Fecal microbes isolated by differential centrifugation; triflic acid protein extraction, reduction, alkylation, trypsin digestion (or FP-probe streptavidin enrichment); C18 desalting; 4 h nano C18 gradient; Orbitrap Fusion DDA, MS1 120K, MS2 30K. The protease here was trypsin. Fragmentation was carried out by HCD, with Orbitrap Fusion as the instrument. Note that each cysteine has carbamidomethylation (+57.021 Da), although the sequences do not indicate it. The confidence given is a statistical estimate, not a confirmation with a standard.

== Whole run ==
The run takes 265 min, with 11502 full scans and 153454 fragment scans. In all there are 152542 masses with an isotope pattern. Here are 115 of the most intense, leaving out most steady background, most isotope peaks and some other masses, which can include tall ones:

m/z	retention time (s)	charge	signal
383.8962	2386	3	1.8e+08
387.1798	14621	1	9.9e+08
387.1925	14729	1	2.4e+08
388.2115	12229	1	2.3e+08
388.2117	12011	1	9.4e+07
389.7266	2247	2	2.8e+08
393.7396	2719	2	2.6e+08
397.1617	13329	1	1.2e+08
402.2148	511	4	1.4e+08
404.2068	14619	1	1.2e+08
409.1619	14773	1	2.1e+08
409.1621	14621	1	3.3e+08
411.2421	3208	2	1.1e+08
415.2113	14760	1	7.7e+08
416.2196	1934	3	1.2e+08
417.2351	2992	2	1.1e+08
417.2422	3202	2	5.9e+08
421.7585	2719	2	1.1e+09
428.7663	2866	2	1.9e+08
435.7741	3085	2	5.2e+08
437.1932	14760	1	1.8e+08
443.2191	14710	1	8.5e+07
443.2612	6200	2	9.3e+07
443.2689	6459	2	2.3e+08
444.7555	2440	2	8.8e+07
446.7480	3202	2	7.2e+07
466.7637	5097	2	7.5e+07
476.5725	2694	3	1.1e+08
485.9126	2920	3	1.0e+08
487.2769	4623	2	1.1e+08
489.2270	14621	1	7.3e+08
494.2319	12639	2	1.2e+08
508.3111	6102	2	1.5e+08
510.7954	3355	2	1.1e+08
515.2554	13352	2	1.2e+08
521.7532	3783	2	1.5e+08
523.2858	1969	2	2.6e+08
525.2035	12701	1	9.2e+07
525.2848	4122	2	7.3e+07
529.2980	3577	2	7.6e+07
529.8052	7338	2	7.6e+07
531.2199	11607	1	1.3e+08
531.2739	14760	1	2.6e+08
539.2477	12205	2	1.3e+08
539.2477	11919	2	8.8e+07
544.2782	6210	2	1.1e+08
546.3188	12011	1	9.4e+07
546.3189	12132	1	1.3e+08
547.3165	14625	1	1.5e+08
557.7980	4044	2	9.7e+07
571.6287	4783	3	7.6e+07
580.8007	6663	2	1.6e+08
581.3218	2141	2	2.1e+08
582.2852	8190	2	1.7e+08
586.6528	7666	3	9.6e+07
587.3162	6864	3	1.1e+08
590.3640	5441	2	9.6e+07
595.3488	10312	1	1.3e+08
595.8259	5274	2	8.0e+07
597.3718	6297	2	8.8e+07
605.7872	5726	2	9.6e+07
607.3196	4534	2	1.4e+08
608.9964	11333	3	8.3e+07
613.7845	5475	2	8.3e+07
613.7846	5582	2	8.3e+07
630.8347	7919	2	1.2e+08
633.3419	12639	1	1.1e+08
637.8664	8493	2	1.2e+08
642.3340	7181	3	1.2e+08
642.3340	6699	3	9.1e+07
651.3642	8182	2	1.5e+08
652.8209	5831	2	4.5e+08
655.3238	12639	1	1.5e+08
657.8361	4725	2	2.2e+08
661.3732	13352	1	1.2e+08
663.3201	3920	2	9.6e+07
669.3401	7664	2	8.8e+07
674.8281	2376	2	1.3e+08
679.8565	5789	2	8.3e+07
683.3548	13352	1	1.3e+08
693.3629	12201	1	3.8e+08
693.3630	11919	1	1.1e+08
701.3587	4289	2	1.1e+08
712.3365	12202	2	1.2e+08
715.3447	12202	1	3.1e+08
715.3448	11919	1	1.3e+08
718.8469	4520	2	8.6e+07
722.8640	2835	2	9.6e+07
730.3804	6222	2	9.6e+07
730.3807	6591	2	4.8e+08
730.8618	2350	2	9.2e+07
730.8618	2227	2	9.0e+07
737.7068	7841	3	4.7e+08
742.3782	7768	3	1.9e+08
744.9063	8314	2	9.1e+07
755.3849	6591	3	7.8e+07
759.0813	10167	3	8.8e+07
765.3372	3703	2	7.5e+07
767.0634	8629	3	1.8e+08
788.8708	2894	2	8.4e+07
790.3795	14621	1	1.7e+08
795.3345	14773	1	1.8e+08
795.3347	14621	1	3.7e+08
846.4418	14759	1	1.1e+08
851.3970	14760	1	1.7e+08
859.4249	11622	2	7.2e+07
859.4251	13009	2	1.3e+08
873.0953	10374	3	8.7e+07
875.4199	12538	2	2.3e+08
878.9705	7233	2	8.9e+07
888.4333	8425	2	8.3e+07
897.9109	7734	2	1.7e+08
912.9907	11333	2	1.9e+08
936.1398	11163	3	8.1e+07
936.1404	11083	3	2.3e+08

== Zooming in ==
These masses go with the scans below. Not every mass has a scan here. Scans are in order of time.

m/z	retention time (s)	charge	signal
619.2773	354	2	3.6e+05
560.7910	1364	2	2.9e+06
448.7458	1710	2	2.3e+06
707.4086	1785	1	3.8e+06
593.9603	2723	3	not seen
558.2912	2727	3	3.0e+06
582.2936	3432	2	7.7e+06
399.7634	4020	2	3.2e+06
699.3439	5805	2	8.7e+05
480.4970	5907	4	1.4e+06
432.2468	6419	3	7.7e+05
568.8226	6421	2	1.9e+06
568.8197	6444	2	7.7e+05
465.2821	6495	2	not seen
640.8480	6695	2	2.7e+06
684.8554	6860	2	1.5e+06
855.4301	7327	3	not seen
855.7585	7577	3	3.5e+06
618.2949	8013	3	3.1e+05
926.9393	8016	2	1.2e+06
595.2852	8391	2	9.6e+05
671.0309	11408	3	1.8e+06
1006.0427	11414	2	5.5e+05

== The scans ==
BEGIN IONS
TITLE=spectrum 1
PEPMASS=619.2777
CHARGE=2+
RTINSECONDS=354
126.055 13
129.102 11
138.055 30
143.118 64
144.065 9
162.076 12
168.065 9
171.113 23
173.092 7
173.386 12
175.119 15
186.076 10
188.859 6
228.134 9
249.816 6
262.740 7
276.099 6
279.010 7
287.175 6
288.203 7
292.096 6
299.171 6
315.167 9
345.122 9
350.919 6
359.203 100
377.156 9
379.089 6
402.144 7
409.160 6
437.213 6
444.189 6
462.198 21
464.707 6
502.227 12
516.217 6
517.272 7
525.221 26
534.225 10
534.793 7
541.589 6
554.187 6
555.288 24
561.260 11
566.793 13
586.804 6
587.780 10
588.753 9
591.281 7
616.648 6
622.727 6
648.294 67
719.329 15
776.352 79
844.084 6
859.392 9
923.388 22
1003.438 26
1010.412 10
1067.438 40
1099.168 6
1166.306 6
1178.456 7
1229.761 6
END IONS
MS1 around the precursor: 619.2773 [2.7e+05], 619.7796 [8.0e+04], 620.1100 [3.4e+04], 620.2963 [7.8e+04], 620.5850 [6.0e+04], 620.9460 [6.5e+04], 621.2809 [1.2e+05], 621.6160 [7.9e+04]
Rank 1: unidentified

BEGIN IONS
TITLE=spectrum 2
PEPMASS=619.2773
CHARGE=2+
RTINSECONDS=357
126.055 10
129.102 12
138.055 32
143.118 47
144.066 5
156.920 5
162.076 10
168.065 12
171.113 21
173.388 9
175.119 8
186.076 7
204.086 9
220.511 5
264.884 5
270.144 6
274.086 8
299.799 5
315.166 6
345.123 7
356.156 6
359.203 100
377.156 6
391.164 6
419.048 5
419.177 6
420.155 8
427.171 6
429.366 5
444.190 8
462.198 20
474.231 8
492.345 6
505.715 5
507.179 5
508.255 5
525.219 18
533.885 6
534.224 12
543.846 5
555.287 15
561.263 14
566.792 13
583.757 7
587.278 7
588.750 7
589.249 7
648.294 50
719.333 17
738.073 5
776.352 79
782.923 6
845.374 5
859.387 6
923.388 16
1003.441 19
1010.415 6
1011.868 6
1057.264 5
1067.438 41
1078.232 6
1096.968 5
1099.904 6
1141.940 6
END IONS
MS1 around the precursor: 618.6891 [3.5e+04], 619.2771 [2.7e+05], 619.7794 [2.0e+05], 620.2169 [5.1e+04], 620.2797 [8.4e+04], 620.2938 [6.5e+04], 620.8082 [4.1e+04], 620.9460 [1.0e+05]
Rank 1: unknown

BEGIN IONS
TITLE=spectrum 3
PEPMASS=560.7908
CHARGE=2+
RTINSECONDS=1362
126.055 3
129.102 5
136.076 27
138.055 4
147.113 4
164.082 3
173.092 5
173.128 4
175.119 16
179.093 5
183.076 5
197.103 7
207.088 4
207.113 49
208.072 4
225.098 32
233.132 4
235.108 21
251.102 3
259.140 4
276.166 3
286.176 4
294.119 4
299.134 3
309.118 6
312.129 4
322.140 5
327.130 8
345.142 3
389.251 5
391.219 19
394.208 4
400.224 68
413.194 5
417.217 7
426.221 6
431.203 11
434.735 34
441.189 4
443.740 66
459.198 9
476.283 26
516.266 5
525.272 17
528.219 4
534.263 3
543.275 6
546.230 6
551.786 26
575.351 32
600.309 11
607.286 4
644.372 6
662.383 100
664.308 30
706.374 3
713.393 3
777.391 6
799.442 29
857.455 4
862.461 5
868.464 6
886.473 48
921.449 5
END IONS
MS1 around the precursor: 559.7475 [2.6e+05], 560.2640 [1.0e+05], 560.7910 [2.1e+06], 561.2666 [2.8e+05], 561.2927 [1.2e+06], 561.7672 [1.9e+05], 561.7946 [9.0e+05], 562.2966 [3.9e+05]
Rank 1: AYSHSVSLTR (99%)
Fragment matches: 136.08 is immonium Y, 175.12 is y1+, 197.10 is SH-CO internal, 207.09 is SH-H2O internal, 207.11 is a2+, 225.10 is SH internal, 235.11 is b2+, 251.10 is YS internal, 259.14 is y2-NH3+, 276.17 is y2+, 294.12 is SHS-H2O internal, 312.13 is SHS internal, 322.14 is b3+, 389.25 is y3+, 391.22 is y7-H2O++, 400.22 is y7++, 431.20 is a4+, 434.74 is y8-H2O++, 441.19 is b4-H2O+, 443.74 is y8++, 459.20 is b4+, 476.28 is y4+, 516.27 is y9-H2O++, 525.27 is y9++, 528.22 is b5-H2O+, 546.23 is b5+, 551.79 is precursor-H2O++, 575.35 is y5+, 644.37 is y6-H2O+, 662.38 is y6+, 799.44 is y7+, 868.46 is y8-H2O+, 886.47 is y8+

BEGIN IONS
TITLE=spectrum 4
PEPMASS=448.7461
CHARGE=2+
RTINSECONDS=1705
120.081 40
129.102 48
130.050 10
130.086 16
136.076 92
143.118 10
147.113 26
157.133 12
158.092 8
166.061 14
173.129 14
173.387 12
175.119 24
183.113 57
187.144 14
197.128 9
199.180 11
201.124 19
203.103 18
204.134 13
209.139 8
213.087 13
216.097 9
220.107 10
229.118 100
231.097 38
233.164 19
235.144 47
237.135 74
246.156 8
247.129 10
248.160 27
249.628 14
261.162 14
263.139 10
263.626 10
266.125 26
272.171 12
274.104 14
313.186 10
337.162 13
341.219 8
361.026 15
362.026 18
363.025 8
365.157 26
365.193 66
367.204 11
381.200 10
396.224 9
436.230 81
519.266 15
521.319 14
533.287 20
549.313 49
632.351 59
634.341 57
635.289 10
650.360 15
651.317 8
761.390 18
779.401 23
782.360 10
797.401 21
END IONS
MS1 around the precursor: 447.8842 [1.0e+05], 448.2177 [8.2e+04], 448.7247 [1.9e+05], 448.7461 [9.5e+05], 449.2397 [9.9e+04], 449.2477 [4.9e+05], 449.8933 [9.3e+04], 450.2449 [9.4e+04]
Rank 1: VHQALTEV (99%)
Fragment matches: 209.14 is a2+, 229.12 is y2-H2O+, 237.14 is b2+, 247.13 is y2+, 313.19 is QAL internal, 337.16 is HQA internal, 365.19 is b3+, 381.20 is b7-H2O++, 436.23 is b4+, 521.32 is a5+, 549.31 is b5+, 632.35 is b6-H2O+, 650.36 is b6+, 761.39 is b7-H2O+, 779.40 is b7+

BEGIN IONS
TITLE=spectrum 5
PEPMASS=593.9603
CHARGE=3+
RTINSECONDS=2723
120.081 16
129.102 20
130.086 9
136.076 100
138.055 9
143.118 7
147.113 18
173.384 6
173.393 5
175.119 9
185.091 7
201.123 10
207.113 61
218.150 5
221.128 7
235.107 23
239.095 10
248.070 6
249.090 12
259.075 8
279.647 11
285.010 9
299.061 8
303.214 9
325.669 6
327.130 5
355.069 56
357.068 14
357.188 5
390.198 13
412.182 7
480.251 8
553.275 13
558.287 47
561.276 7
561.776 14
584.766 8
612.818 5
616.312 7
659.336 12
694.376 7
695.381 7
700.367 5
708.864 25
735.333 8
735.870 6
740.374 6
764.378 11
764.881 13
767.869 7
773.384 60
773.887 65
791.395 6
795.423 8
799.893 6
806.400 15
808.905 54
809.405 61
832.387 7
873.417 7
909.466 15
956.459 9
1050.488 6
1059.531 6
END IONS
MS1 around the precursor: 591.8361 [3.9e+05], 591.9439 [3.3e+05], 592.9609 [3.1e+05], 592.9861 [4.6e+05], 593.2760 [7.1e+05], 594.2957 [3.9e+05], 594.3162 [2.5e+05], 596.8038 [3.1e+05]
Rank 1: YAEARPNATFTPAGGEK (99%)
Fragment matches: 120.08 is immonium F, 129.10 is y1-H2O+, 130.09 is y1-NH3+, 136.08 is immonium Y, 147.11 is y1+, 207.11 is a2+, 235.11 is b2+, 279.65 is y6++, 357.19 is EAR internal, 390.20 is y4+, 412.18 is PAGGE internal, 558.29 is y6+, 561.28 is b10++, 659.34 is y7+, 708.86 is y14++, 764.38 is y15-H2O++, 764.88 is y15-H2O++ isotope, 773.38 is y15++, 773.89 is y15++ isotope, 799.89 is y16-H2O++, 806.40 is y8+, 808.91 is y16++, 809.41 is y16++ isotope, 873.42 is b8+, 956.46 is b9-H2O+

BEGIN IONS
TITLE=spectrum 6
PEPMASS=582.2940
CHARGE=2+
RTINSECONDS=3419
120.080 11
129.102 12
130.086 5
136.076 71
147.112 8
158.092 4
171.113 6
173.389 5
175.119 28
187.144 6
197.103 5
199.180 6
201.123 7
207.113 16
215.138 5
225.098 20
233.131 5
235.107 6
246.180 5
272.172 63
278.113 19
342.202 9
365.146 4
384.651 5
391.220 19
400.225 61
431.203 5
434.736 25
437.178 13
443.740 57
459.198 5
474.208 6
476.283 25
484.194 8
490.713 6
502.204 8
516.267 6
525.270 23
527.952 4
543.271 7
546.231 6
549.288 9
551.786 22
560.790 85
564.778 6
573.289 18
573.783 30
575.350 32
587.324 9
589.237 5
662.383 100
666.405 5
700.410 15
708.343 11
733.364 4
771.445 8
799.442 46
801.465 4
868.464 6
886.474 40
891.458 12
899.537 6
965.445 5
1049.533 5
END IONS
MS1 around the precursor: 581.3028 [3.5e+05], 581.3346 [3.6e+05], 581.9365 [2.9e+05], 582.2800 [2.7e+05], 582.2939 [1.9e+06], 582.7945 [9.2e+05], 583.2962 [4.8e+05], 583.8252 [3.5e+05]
Compared with scan 3, the neutral mass is about 43.01 Da heavier. Recurring here: scan 3's y4+, y5+, y6+, y7+, y7++, y8+, y8++ and y9++. Shifted by that mass: scan 3's b2+ to 278.11, b3+ to 365.15, b4+ to 502.20, b5+ to 589.24.
Rank 1: [Carbamyl]-AYSHSVSLTR (85%)
Fragment matches: 136.08 is immonium Y, 158.09 is y1-NH3+, 175.12 is y1+, 187.14 is LT-CO internal, 197.10 is SH-CO internal, 201.12 is SL internal, 215.14 is LT internal, 225.10 is SH internal, 278.11 is b2+, 365.15 is b3+, 391.22 is y7-H2O++, 400.23 is y7++, 434.74 is y8-H2O++, 443.74 is y8++, 474.21 is a4+, 476.28 is y4+, 484.19 is b4-H2O+, 502.20 is b4+, 516.27 is y9-H2O++, 525.27 is y9++, 573.29 is precursor-H2O++, 573.78 is precursor-NH3++, 575.35 is y5+, 589.24 is b5+, 662.38 is y6+, 799.44 is y7+, 868.46 is y8-H2O+, 886.47 is y8+, 1049.53 is y9+

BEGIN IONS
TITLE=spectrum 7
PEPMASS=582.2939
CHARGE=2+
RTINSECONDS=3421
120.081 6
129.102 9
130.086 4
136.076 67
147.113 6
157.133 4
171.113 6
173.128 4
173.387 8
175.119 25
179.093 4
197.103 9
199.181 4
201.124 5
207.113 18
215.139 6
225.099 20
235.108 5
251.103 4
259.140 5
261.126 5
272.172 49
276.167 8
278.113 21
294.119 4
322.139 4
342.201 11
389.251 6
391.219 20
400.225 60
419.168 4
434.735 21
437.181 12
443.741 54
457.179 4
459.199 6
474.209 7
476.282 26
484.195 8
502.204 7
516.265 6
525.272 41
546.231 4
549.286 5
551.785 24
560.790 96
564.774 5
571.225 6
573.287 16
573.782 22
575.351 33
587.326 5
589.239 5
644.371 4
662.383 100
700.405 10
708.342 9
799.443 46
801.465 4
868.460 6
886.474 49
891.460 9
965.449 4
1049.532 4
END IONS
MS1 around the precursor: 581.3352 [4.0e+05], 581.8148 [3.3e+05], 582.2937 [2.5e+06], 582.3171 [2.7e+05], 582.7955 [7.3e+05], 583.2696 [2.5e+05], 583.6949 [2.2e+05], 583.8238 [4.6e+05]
The same precursor as scan 6 and at about the same time. The peaks in common include scan 6's y5+, y6+, y7+, y7++, y8+, y8++, y9+ and y9++.
Rank 1: [Carbamyl]-AYSHSVSLTR (90%)
Fragment matches: 136.08 is immonium Y, 173.13 is SL-CO internal, 175.12 is y1+, 197.10 is SH-CO internal, 201.12 is SL internal, 215.14 is LT internal, 225.10 is SH internal, 251.10 is YS internal, 259.14 is y2-NH3+, 276.17 is y2+, 278.11 is b2+, 389.25 is y3+, 391.22 is y7-H2O++, 400.23 is y7++, 434.74 is y8-H2O++, 443.74 is y8++, 474.21 is a4+, 476.28 is y4+, 484.20 is b4-H2O+, 502.20 is b4+, 516.27 is y9-H2O++, 525.27 is y9++, 571.23 is b5-H2O+, 573.29 is precursor-H2O++, 573.78 is precursor-NH3++, 575.35 is y5+, 589.24 is b5+, 644.37 is y6-H2O+, 662.38 is y6+, 799.44 is y7+, 868.46 is y8-H2O+, 886.47 is y8+, 1049.53 is y9+

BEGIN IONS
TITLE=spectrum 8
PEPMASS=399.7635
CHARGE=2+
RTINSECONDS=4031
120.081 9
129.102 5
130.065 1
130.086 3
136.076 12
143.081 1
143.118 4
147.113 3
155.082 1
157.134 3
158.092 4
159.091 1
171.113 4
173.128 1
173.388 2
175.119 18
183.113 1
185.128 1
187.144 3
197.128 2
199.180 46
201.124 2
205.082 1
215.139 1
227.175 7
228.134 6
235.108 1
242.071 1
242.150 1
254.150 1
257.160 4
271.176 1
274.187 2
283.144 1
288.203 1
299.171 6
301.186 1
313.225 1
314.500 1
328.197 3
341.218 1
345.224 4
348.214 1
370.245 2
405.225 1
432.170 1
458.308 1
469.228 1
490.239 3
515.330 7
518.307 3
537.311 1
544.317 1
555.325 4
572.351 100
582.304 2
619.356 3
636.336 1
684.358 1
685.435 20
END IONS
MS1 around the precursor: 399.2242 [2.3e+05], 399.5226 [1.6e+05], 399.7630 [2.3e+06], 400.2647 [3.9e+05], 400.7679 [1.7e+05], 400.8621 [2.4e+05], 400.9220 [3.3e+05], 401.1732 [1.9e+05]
Rank 1: LLGGLAVR (98%)
Fragment matches: 143.12 is LG-CO internal, 157.13 is LA-CO internal, 158.09 is y1-NH3+, 171.11 is LG internal, 175.12 is y1+, 185.13 is LA internal, 199.18 is a2+, 227.18 is b2+, 228.13 is LGG internal, 242.15 is GLA internal, 257.16 is y2-NH3+, 274.19 is y2+, 299.17 is GGLA internal, 313.23 is a4+, 328.20 is y3-NH3+, 341.22 is b4+, 345.22 is y3+, 458.31 is y4+, 515.33 is y5+, 555.33 is y6-NH3+, 572.35 is y6+, 685.44 is y7+

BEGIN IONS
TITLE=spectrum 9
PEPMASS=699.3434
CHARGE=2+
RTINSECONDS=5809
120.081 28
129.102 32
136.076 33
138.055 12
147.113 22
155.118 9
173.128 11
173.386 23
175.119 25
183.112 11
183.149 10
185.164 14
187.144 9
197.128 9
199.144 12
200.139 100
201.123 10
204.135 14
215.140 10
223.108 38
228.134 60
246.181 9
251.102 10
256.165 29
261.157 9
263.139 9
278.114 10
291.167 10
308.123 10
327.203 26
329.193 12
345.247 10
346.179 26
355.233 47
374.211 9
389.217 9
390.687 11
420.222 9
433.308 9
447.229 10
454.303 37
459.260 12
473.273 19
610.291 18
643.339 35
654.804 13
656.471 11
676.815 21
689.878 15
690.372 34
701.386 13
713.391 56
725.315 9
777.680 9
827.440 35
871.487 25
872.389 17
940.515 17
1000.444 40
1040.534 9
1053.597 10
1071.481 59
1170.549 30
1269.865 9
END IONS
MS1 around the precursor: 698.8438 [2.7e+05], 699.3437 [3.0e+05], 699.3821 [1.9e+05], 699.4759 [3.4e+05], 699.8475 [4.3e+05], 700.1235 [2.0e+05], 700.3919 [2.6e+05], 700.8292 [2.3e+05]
Rank 1: NIVAGAFDYSGQR (99%)
Fragment matches: 120.08 is immonium F, 136.08 is immonium Y, 175.12 is y1+, 200.14 is a2+, 228.13 is b2+, 308.12 is YSG internal, 327.20 is b3+, 447.23 is y4+, 610.29 is y5+, 725.32 is y6+, 872.39 is y7+, 1000.44 is y9+, 1071.48 is y10+, 1170.55 is y11+

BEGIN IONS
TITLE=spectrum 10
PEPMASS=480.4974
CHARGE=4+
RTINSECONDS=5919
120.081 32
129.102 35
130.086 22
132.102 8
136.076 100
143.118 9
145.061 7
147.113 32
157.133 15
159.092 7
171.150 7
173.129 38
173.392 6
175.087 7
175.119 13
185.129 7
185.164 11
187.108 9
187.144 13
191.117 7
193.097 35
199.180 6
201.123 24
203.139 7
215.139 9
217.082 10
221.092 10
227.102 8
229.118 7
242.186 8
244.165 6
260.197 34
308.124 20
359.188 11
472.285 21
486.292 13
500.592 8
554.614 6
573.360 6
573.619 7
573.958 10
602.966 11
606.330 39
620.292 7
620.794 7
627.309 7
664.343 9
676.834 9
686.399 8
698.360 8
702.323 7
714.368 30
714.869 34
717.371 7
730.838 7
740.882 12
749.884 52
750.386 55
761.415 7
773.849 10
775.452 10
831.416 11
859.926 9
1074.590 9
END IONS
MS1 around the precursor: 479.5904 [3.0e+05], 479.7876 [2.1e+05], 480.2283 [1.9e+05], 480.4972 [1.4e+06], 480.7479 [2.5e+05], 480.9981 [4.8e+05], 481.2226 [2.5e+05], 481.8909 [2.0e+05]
Rank 1: ISGYATDHGFDRIPELK (99%)
Fragment matches: 120.08 is immonium F, 129.10 is y1-H2O+, 130.09 is y1-NH3+, 136.08 is immonium Y, 145.06 is SG internal, 147.11 is y1+, 173.13 is a2+, 193.10 is GY-CO internal, 201.12 is b2+, 217.08 is TD internal, 221.09 is GY internal, 227.10 is PE internal, 242.19 is y2-H2O+, 260.20 is y2+, 308.12 is SGY internal, 486.29 is y4+, 554.61 is y14+++, 573.62 is y15+++, 573.96 is y15+++ isotope, 606.33 is y10++, 714.37 is y12++, 714.87 is y12++ isotope, 740.88 is y13-H2O++, 749.88 is y13++, 750.39 is y13++ isotope, 831.42 is y14++, 859.93 is y15++, 1074.59 is y9+

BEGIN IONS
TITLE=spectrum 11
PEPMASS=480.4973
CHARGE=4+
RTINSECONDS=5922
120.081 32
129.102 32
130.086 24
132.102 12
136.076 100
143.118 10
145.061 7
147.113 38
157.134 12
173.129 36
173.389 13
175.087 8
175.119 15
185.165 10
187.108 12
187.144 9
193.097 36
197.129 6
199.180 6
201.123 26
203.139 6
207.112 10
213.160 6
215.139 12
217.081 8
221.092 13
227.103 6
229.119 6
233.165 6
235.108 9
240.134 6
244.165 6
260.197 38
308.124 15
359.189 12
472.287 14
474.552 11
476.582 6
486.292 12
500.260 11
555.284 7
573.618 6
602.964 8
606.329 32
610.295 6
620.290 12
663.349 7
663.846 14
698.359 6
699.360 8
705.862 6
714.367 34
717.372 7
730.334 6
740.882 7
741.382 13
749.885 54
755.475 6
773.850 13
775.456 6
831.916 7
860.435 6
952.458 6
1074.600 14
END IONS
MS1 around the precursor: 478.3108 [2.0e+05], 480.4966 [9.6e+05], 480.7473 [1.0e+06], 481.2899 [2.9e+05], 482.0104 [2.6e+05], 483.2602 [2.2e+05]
Same precursor as scan 10 and at about the same time. The peaks in common include scan 10's y1+, y2+, y4+, y9+, y10++, y12++, y13++ and y15+++.
Rank 1: ISGYATDHGFDRIPELK (99%)
Fragment matches: 120.08 is immonium F, 129.10 is y1-H2O+, 130.09 is y1-NH3+, 136.08 is immonium Y, 145.06 is SG internal, 147.11 is y1+, 173.13 is a2+, 193.10 is GY-CO internal, 201.12 is b2+, 207.11 is YA-CO internal, 217.08 is TD internal, 221.09 is GY internal, 227.10 is PE internal, 235.11 is YA internal, 240.13 is b3-H2O+, 260.20 is y2+, 308.12 is SGY internal, 476.58 is y12+++, 486.29 is y4+, 500.26 is y13+++, 573.62 is y15+++, 606.33 is y10++, 663.85 is y11++, 714.37 is y12++, 740.88 is y13-H2O++, 749.89 is y13++, 755.48 is y6+, 1074.60 is y9+

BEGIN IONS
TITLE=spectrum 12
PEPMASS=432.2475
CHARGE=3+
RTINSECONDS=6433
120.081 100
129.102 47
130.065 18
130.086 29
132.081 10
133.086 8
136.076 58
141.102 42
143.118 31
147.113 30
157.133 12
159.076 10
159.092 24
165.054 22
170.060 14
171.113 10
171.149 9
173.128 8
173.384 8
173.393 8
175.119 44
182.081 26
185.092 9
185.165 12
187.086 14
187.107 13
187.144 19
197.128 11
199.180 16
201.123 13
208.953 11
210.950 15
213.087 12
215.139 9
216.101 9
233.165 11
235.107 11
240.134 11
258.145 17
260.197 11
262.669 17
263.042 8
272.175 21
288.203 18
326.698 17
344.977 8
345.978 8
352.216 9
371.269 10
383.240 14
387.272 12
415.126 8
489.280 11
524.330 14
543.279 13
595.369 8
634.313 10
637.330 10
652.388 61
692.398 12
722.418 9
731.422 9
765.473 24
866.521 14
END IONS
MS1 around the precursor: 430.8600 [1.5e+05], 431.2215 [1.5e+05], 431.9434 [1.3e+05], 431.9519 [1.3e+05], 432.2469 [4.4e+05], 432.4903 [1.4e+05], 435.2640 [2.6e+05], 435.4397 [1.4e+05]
Rank 1: LWETLGAHVLR (99%)
Fragment matches: 159.09 is immonium W, 175.12 is y1+, 262.67 is y4++, 272.18 is a2+, 288.20 is y2+, 326.70 is y6++, 383.24 is y7++, 387.27 is y3+, 489.28 is y9-H2O++, 524.33 is y4+, 595.37 is y5+, 652.39 is y6+, 765.47 is y7+, 866.52 is y8+

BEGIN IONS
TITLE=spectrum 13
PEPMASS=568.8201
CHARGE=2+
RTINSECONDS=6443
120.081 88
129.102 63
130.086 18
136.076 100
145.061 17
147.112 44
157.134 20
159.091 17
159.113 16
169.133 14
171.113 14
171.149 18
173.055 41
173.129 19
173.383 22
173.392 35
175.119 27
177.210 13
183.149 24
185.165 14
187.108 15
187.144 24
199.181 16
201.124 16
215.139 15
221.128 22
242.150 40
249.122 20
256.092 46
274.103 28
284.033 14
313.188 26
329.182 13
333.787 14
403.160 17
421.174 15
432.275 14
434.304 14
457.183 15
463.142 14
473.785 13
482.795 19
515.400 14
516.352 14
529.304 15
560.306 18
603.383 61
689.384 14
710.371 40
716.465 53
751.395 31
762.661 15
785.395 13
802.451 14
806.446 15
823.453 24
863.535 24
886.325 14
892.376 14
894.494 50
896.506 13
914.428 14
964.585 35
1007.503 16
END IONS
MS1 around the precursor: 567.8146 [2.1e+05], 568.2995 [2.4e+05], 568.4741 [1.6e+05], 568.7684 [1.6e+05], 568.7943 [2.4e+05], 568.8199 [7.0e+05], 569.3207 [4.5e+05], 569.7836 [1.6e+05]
Rank 1: [Carbamyl]-ETFLSQLKK (90%)
Fragment matches: 120.08 is immonium F, 129.10 is y1-H2O+, 130.09 is y1-NH3+, 145.06 is a1+, 147.11 is y1+, 173.06 is b1+, 256.09 is b2-H2O+, 274.10 is b2+, 329.18 is LSQ internal, 403.16 is b3-H2O+, 421.17 is b3+, 432.28 is y7++, 473.79 is y8-H2O++, 482.80 is y8++, 516.35 is y4+, 560.31 is precursor-NH3++, 603.38 is y5+, 716.47 is y6+, 863.54 is y7+, 964.59 is y8+

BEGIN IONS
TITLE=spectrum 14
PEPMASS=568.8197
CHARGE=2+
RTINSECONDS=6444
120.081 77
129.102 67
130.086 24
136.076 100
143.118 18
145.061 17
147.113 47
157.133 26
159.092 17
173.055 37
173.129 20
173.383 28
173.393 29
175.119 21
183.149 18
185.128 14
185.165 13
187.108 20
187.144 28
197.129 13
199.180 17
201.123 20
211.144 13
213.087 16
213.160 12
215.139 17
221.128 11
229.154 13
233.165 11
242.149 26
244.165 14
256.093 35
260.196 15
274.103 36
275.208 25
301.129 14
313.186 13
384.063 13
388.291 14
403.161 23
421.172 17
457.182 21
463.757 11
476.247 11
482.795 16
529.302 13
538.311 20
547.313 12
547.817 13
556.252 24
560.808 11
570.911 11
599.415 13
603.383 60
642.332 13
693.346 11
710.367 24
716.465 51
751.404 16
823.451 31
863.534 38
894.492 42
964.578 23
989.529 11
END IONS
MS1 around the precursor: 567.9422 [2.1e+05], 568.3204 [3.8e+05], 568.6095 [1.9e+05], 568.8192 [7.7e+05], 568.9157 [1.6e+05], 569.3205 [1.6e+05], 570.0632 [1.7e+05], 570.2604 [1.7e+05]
The same precursor as scan 13 and at about the same time. The peaks in common include scan 13's b2+, b3+, y1+, y5+, y6+, y7+, y8+ and y8++.
Rank 1: [Carbamyl]-ETFLSQLKK (90%)
Fragment matches: 120.08 is immonium F, 129.10 is y1-H2O+, 130.09 is y1-NH3+, 145.06 is a1+, 147.11 is y1+, 173.06 is b1+, 256.09 is b2-H2O+, 274.10 is b2+, 275.21 is y2+, 388.29 is y3+, 403.16 is b3-H2O+, 421.17 is b3+, 476.25 is FLSQ internal, 482.80 is y8++, 603.38 is y5+, 716.47 is y6+, 863.53 is y7+, 964.58 is y8+

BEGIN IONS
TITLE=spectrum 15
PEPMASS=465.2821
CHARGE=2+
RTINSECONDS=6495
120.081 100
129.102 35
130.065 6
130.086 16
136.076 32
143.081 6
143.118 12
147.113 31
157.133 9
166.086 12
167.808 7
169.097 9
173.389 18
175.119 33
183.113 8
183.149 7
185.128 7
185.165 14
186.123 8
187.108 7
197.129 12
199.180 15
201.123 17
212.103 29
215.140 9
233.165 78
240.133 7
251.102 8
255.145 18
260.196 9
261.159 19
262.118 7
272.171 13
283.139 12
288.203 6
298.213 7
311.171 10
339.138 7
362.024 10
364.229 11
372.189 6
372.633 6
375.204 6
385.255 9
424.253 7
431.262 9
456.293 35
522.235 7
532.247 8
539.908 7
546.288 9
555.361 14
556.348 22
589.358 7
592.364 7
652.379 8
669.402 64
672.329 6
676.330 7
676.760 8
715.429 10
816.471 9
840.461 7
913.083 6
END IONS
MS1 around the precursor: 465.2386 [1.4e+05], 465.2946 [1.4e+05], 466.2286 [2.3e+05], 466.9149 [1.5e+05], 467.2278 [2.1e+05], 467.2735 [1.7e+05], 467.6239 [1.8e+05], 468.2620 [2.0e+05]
Rank 1: IFNVAIPR (99%)
Fragment matches: 120.08 is immonium F, 157.13 is AI-CO internal, 175.12 is y1+, 185.13 is AI internal, 233.17 is a2+, 255.15 is y2-NH3+, 261.16 is b2+, 262.12 is FN internal, 272.17 is y2+, 375.20 is b3+, 385.26 is y3+, 456.29 is y4+, 555.36 is y5+, 652.38 is y6-NH3+, 669.40 is y6+, 816.47 is y7+

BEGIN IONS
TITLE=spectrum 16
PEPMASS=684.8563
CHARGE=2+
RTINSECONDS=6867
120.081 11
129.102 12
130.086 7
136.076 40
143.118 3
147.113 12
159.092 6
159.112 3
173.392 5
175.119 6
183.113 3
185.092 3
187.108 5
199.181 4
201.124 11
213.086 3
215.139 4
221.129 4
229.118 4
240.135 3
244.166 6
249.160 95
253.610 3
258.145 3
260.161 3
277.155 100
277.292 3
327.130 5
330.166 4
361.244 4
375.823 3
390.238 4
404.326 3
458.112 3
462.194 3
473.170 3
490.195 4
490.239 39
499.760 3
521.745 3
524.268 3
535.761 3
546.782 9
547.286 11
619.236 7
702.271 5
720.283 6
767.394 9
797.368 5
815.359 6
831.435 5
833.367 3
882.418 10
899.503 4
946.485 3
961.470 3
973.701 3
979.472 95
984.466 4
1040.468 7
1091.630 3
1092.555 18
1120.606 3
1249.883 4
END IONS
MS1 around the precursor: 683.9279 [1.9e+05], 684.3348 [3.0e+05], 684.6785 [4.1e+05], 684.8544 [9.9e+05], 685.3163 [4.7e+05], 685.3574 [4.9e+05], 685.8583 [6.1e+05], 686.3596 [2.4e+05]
Rank 1: YLLPDNYETIK (98%)
Fragment matches: 129.10 is y1-H2O+, 130.09 is y1-NH3+, 136.08 is immonium Y, 147.11 is y1+, 185.09 is PD-CO internal, 213.09 is PD internal, 215.14 is TI internal, 249.16 is a2+, 277.16 is b2+, 327.13 is PDN internal, 361.24 is y3+, 390.24 is b3+, 490.20 is PDNY internal, 490.24 is y8++, 546.78 is y9++, 547.29 is y9++ isotope, 619.24 is PDNYE internal, 720.28 is PDNYET internal, 767.39 is y6+, 882.42 is y7+, 961.47 is y8-H2O+, 979.47 is y8+, 1092.56 is y9+

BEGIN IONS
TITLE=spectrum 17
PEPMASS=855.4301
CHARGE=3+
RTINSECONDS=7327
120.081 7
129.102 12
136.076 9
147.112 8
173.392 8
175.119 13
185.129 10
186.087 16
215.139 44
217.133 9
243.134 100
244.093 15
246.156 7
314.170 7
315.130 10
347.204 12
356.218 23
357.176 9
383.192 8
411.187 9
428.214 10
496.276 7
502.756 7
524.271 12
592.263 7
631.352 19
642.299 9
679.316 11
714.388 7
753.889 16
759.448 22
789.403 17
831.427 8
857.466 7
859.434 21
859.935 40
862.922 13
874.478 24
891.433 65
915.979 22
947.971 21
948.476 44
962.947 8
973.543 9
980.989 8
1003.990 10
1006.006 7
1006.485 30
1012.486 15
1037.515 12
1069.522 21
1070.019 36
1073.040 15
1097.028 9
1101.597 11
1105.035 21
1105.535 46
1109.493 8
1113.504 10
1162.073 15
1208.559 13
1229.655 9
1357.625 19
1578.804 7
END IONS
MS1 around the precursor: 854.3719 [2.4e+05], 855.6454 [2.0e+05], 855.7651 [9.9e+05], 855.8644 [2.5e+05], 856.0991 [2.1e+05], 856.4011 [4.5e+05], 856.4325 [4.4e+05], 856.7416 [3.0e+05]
Rank 1: LEIANELGMSNYQQVDKGNLTAR (99%)
Fragment matches: 136.08 is immonium Y, 175.12 is y1+, 185.13 is IA internal, 186.09 is AN internal, 215.14 is a2+, 243.13 is b2+, 244.09 is NE internal, 246.16 is y2+, 314.17 is EIA internal, 315.13 is ANE internal, 347.20 is y3+, 356.22 is b3+, 357.18 is NEL internal, 428.21 is EIAN internal, 524.27 is b5-NH3+, 631.35 is y6+, 753.89 is y13++, 759.45 is y7+, 862.92 is y15++, 874.48 is y8+, 891.43 is y16++, 947.97 is y17++, 948.48 is y17++ isotope, 973.54 is y9+, 1003.99 is y18-NH3++, 1069.52 is y19++, 1070.02 is y19++ isotope, 1101.60 is y10+, 1105.04 is y20++, 1105.54 is y20++ isotope, 1229.66 is y11+

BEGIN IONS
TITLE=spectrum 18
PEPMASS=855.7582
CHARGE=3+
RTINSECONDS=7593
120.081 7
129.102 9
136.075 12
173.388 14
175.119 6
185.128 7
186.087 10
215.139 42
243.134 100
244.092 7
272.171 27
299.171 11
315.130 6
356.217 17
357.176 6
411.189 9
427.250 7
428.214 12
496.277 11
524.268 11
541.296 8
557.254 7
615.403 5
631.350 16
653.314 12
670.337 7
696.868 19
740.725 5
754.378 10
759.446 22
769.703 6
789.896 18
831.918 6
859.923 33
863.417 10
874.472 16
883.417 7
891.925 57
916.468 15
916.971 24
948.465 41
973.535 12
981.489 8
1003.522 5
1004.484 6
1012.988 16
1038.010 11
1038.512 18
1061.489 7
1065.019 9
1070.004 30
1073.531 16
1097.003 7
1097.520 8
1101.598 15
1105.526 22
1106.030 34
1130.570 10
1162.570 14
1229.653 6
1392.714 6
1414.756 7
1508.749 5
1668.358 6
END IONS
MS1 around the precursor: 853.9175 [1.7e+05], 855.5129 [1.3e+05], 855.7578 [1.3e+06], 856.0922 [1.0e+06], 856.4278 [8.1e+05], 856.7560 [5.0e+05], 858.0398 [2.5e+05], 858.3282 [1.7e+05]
Relative to scan 17, this peptide measures about 0.98 Da heavier. The peaks in common include scan 17's b3+, y1+, y6+, y7+, y8+, y9+, y10+ and y11+. Moved by the same mass, divided by the ion's charge: that scan's y13++ to 754.38, y15++ to 863.42, y16++ to 891.93, y17++ to 948.47, y19++ to 1070.00.
Rank 1: LEIANELGMSN[Deamidated]YQQVDKGNLTAR (98%)
Fragment matches: 136.08 is immonium Y, 175.12 is y1+, 185.13 is IA internal, 186.09 is AN internal, 215.14 is a2+, 243.13 is b2+, 244.09 is NE internal, 299.17 is IAN internal, 315.13 is ANE internal, 356.22 is b3+, 357.18 is NEL internal, 427.25 is b4+, 428.21 is EIAN internal, 524.27 is b5-NH3+, 541.30 is b5+, 631.35 is y6+, 653.31 is b6-NH3+, 670.34 is b6+, 696.87 is y12++, 754.38 is y13++, 759.45 is y7+, 863.42 is y15++, 874.47 is y8+, 883.42 is y16-NH3++, 891.93 is y16++, 948.47 is y17++, 973.54 is y9+, 1012.99 is y18++, 1061.49 is y19-NH3++, 1070.00 is y19++, 1097.00 is y20-NH3++, 1101.60 is y10+, 1105.53 is y20++, 1106.03 is y20++ isotope, 1229.65 is y11+, 1392.71 is y12+

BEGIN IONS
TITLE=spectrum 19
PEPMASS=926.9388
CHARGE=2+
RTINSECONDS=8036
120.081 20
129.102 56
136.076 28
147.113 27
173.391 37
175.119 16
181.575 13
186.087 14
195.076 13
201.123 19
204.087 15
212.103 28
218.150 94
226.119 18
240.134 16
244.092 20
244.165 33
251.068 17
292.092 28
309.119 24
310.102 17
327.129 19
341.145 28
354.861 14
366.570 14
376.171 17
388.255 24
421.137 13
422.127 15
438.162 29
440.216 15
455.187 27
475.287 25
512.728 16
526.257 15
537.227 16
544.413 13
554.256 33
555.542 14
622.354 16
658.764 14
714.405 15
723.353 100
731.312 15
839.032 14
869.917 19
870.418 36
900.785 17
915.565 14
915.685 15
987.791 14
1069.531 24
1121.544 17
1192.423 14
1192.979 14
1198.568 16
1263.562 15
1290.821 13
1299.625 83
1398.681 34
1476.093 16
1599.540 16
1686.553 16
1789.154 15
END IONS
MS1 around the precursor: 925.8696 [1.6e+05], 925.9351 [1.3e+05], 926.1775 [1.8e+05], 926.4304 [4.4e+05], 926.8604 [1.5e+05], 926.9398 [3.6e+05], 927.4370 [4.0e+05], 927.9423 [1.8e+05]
Rank 1: NPDQVTENDFAFTGLGK (99%)
Fragment matches: 120.08 is immonium F, 129.10 is y1-H2O+, 147.11 is y1+, 195.08 is b2-NH3+, 212.10 is b2+, 309.12 is b3-H2O+, 310.10 is b3-NH3+, 327.13 is b3+, 341.15 is PDQ internal, 438.16 is b4-NH3+, 440.22 is PDQV internal, 455.19 is b4+, 475.29 is y5+, 537.23 is b5-NH3+, 554.26 is b5+, 622.35 is y6+, 869.92 is y16++, 870.42 is y16++ isotope, 1069.53 is y10+, 1198.57 is y11+, 1299.63 is y12+, 1398.68 is y13+

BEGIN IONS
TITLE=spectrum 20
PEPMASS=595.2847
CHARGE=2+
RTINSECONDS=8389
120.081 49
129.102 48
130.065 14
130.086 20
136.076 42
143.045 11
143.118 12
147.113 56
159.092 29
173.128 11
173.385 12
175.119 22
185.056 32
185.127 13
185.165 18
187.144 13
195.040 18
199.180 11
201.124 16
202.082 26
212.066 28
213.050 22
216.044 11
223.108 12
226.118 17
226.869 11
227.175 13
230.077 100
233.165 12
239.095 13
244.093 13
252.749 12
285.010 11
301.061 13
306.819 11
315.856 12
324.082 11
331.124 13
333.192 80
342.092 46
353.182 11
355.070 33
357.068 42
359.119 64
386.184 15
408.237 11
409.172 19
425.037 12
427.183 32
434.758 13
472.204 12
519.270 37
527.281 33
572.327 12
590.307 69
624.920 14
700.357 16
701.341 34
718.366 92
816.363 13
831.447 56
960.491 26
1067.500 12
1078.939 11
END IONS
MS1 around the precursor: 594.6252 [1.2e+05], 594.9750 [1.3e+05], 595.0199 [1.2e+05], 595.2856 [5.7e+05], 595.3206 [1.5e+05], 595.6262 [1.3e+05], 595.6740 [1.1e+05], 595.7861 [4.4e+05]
Rank 1: DNELQAWWK (99%)
Fragment matches: 129.10 is y1-H2O+, 130.09 is y1-NH3+, 147.11 is y1+, 159.09 is immonium W, 202.08 is a2+, 212.07 is b2-H2O+, 213.05 is b2-NH3+, 230.08 is b2+, 244.09 is NE internal, 331.12 is a3+, 333.19 is y2+, 342.09 is b3-NH3+, 359.12 is b3+, 386.18 is QAW internal, 472.20 is b4+, 519.27 is y3+, 590.31 is y4+, 701.34 is y5-NH3+, 718.37 is y5+, 831.45 is y6+, 960.49 is y7+

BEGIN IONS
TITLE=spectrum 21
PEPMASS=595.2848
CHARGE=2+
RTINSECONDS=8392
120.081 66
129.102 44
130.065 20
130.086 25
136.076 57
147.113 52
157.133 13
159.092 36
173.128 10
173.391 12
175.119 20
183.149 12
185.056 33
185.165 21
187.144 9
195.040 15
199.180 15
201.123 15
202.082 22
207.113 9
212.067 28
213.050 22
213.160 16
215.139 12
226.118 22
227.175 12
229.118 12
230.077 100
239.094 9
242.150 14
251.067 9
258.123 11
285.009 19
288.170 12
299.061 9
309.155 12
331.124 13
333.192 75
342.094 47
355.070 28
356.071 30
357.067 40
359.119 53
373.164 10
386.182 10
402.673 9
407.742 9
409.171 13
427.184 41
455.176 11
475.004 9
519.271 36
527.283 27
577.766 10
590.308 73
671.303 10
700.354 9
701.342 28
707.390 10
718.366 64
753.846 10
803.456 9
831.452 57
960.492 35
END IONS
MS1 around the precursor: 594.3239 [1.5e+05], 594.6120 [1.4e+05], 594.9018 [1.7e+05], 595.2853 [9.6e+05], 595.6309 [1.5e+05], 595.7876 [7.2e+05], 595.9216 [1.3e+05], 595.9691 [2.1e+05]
Same precursor as scan 20 and at about the same time. Shared peaks include scan 20's b3+, y1+, y2+, y3+, y4+, y5+, y6+ and y7+.
Rank 1: DNELQAWWK (99%)
Fragment matches: 129.10 is y1-H2O+, 130.09 is y1-NH3+, 147.11 is y1+, 159.09 is immonium W, 202.08 is a2+, 212.07 is b2-H2O+, 213.05 is b2-NH3+, 230.08 is b2+, 242.15 is LQ internal, 258.12 is AW internal, 331.12 is a3+, 333.19 is y2+, 342.09 is b3-NH3+, 359.12 is b3+, 373.16 is WW internal, 386.18 is QAW internal, 455.18 is b4-NH3+, 519.27 is y3+, 590.31 is y4+, 671.30 is b6+, 701.34 is y5-NH3+, 718.37 is y5+, 831.45 is y6+, 960.49 is y7+

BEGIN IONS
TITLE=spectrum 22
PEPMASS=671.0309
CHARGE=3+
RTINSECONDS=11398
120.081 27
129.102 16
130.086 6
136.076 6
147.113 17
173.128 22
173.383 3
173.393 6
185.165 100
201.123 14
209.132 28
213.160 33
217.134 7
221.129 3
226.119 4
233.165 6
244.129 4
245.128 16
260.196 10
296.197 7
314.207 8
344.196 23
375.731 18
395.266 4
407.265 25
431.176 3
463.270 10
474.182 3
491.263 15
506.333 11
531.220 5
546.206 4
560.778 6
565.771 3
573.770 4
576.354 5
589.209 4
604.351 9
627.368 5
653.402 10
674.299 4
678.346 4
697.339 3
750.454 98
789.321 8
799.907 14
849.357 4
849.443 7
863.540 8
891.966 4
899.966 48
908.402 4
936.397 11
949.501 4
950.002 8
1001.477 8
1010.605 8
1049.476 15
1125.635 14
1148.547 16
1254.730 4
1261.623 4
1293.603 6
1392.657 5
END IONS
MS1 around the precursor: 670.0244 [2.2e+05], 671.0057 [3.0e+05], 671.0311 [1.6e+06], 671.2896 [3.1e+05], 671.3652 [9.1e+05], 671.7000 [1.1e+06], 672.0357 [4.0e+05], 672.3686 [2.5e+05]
Rank 1: LVTVDDDKDFIPFVFIK (50%) or LVTVDDDKDFLPFVFIK (50%)
Fragment matches, taking the likeliest candidate: 120.08 is immonium F, 129.10 is y1-H2O+, 130.09 is y1-NH3+, 147.11 is y1+, 173.13 is VT-CO internal, 185.17 is a2+, 201.12 is VT internal, 213.16 is b2+, 217.13 is PF-CO internal, 244.13 is DK internal, 245.13 is PF internal, 260.20 is y2+, 296.20 is b3-H2O+, 314.21 is b3+, 344.20 is PFV internal, 375.73 is y6++, 395.27 is b4-H2O+, 407.27 is y3+, 431.18 is TVDD internal, 474.18 is DDDK internal, 491.26 is PFVF internal, 506.33 is y4+, 565.77 is b10-H2O++, 604.35 is PFVFI internal, 627.37 is y10++, 653.40 is y5+, 750.45 is y6+, 799.91 is y13++, 849.44 is y14++, 863.54 is y7+, 899.97 is y15++, 949.50 is y16++, 950.00 is y16++ isotope, 1001.48 is b9+, 1010.61 is y8+, 1125.64 is y9+, 1148.55 is b10+, 1261.62 is b11+

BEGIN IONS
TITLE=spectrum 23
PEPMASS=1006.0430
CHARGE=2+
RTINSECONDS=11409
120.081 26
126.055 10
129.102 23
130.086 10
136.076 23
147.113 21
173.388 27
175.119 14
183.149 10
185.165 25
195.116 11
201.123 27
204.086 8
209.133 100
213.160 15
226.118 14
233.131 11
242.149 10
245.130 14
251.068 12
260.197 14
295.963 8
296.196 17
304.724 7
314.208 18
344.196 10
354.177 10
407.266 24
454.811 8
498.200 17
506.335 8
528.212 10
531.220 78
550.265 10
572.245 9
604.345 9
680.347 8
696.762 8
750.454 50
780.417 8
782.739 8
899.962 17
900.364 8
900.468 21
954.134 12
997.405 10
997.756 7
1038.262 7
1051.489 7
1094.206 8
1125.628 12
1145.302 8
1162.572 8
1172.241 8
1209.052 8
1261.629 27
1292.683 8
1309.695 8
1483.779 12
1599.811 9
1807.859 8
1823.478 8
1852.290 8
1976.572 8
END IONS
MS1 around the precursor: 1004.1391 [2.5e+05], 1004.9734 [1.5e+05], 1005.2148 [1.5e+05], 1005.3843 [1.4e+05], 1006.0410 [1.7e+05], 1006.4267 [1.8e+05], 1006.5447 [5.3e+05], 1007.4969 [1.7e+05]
Rank 1: LVTVDDDKDFIPFVFIK (50%) or LVTVDDDKDFLPFVFIK (50%)
Fragment matches, taking the likeliest candidate: 120.08 is immonium F, 129.10 is y1-H2O+, 130.09 is y1-NH3+, 147.11 is y1+, 185.17 is a2+, 213.16 is b2+, 260.20 is y2+, 296.20 is b3-H2O+, 314.21 is b3+, 344.20 is PFV internal, 407.27 is y3+, 506.34 is y4+, 604.35 is PFVFI internal, 750.45 is y6+, 899.96 is y15++, 900.47 is y15++ isotope, 1125.63 is y9+, 1261.63 is b11+, 1483.78 is y12+

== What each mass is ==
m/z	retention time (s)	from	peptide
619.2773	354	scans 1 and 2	unknown
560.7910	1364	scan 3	AYSHSVSLTR
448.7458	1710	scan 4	VHQALTEV
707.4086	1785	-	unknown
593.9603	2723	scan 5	YAEARPNATFTPAGGEK
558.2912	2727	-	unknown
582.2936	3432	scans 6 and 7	[Carbamyl]-AYSHSVSLTR
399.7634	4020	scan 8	LLGGLAVR
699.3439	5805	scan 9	NIVAGAFDYSGQR
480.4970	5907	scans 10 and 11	ISGYATDHGFDRIPELK
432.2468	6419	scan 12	LWETLGAHVLR
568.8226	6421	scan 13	[Carbamyl]-ETFLSQLKK
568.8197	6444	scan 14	[Carbamyl]-ETFLSQLKK
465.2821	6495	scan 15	IFNVAIPR
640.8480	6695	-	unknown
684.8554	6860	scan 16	YLLPDNYETIK
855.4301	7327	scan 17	LEIANELGMSNYQQVDKGNLTAR
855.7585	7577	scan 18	LEIANELGMSN[Deamidated]YQQVDKGNLTAR
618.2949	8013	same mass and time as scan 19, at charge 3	NPDQVTENDFAFTGLGK
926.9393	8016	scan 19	NPDQVTENDFAFTGLGK
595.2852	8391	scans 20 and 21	DNELQAWWK
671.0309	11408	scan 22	LVTVDDDKDFIPFVFIK (I or L uncertain)
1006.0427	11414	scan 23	LVTVDDDKDFIPFVFIK (I or L uncertain)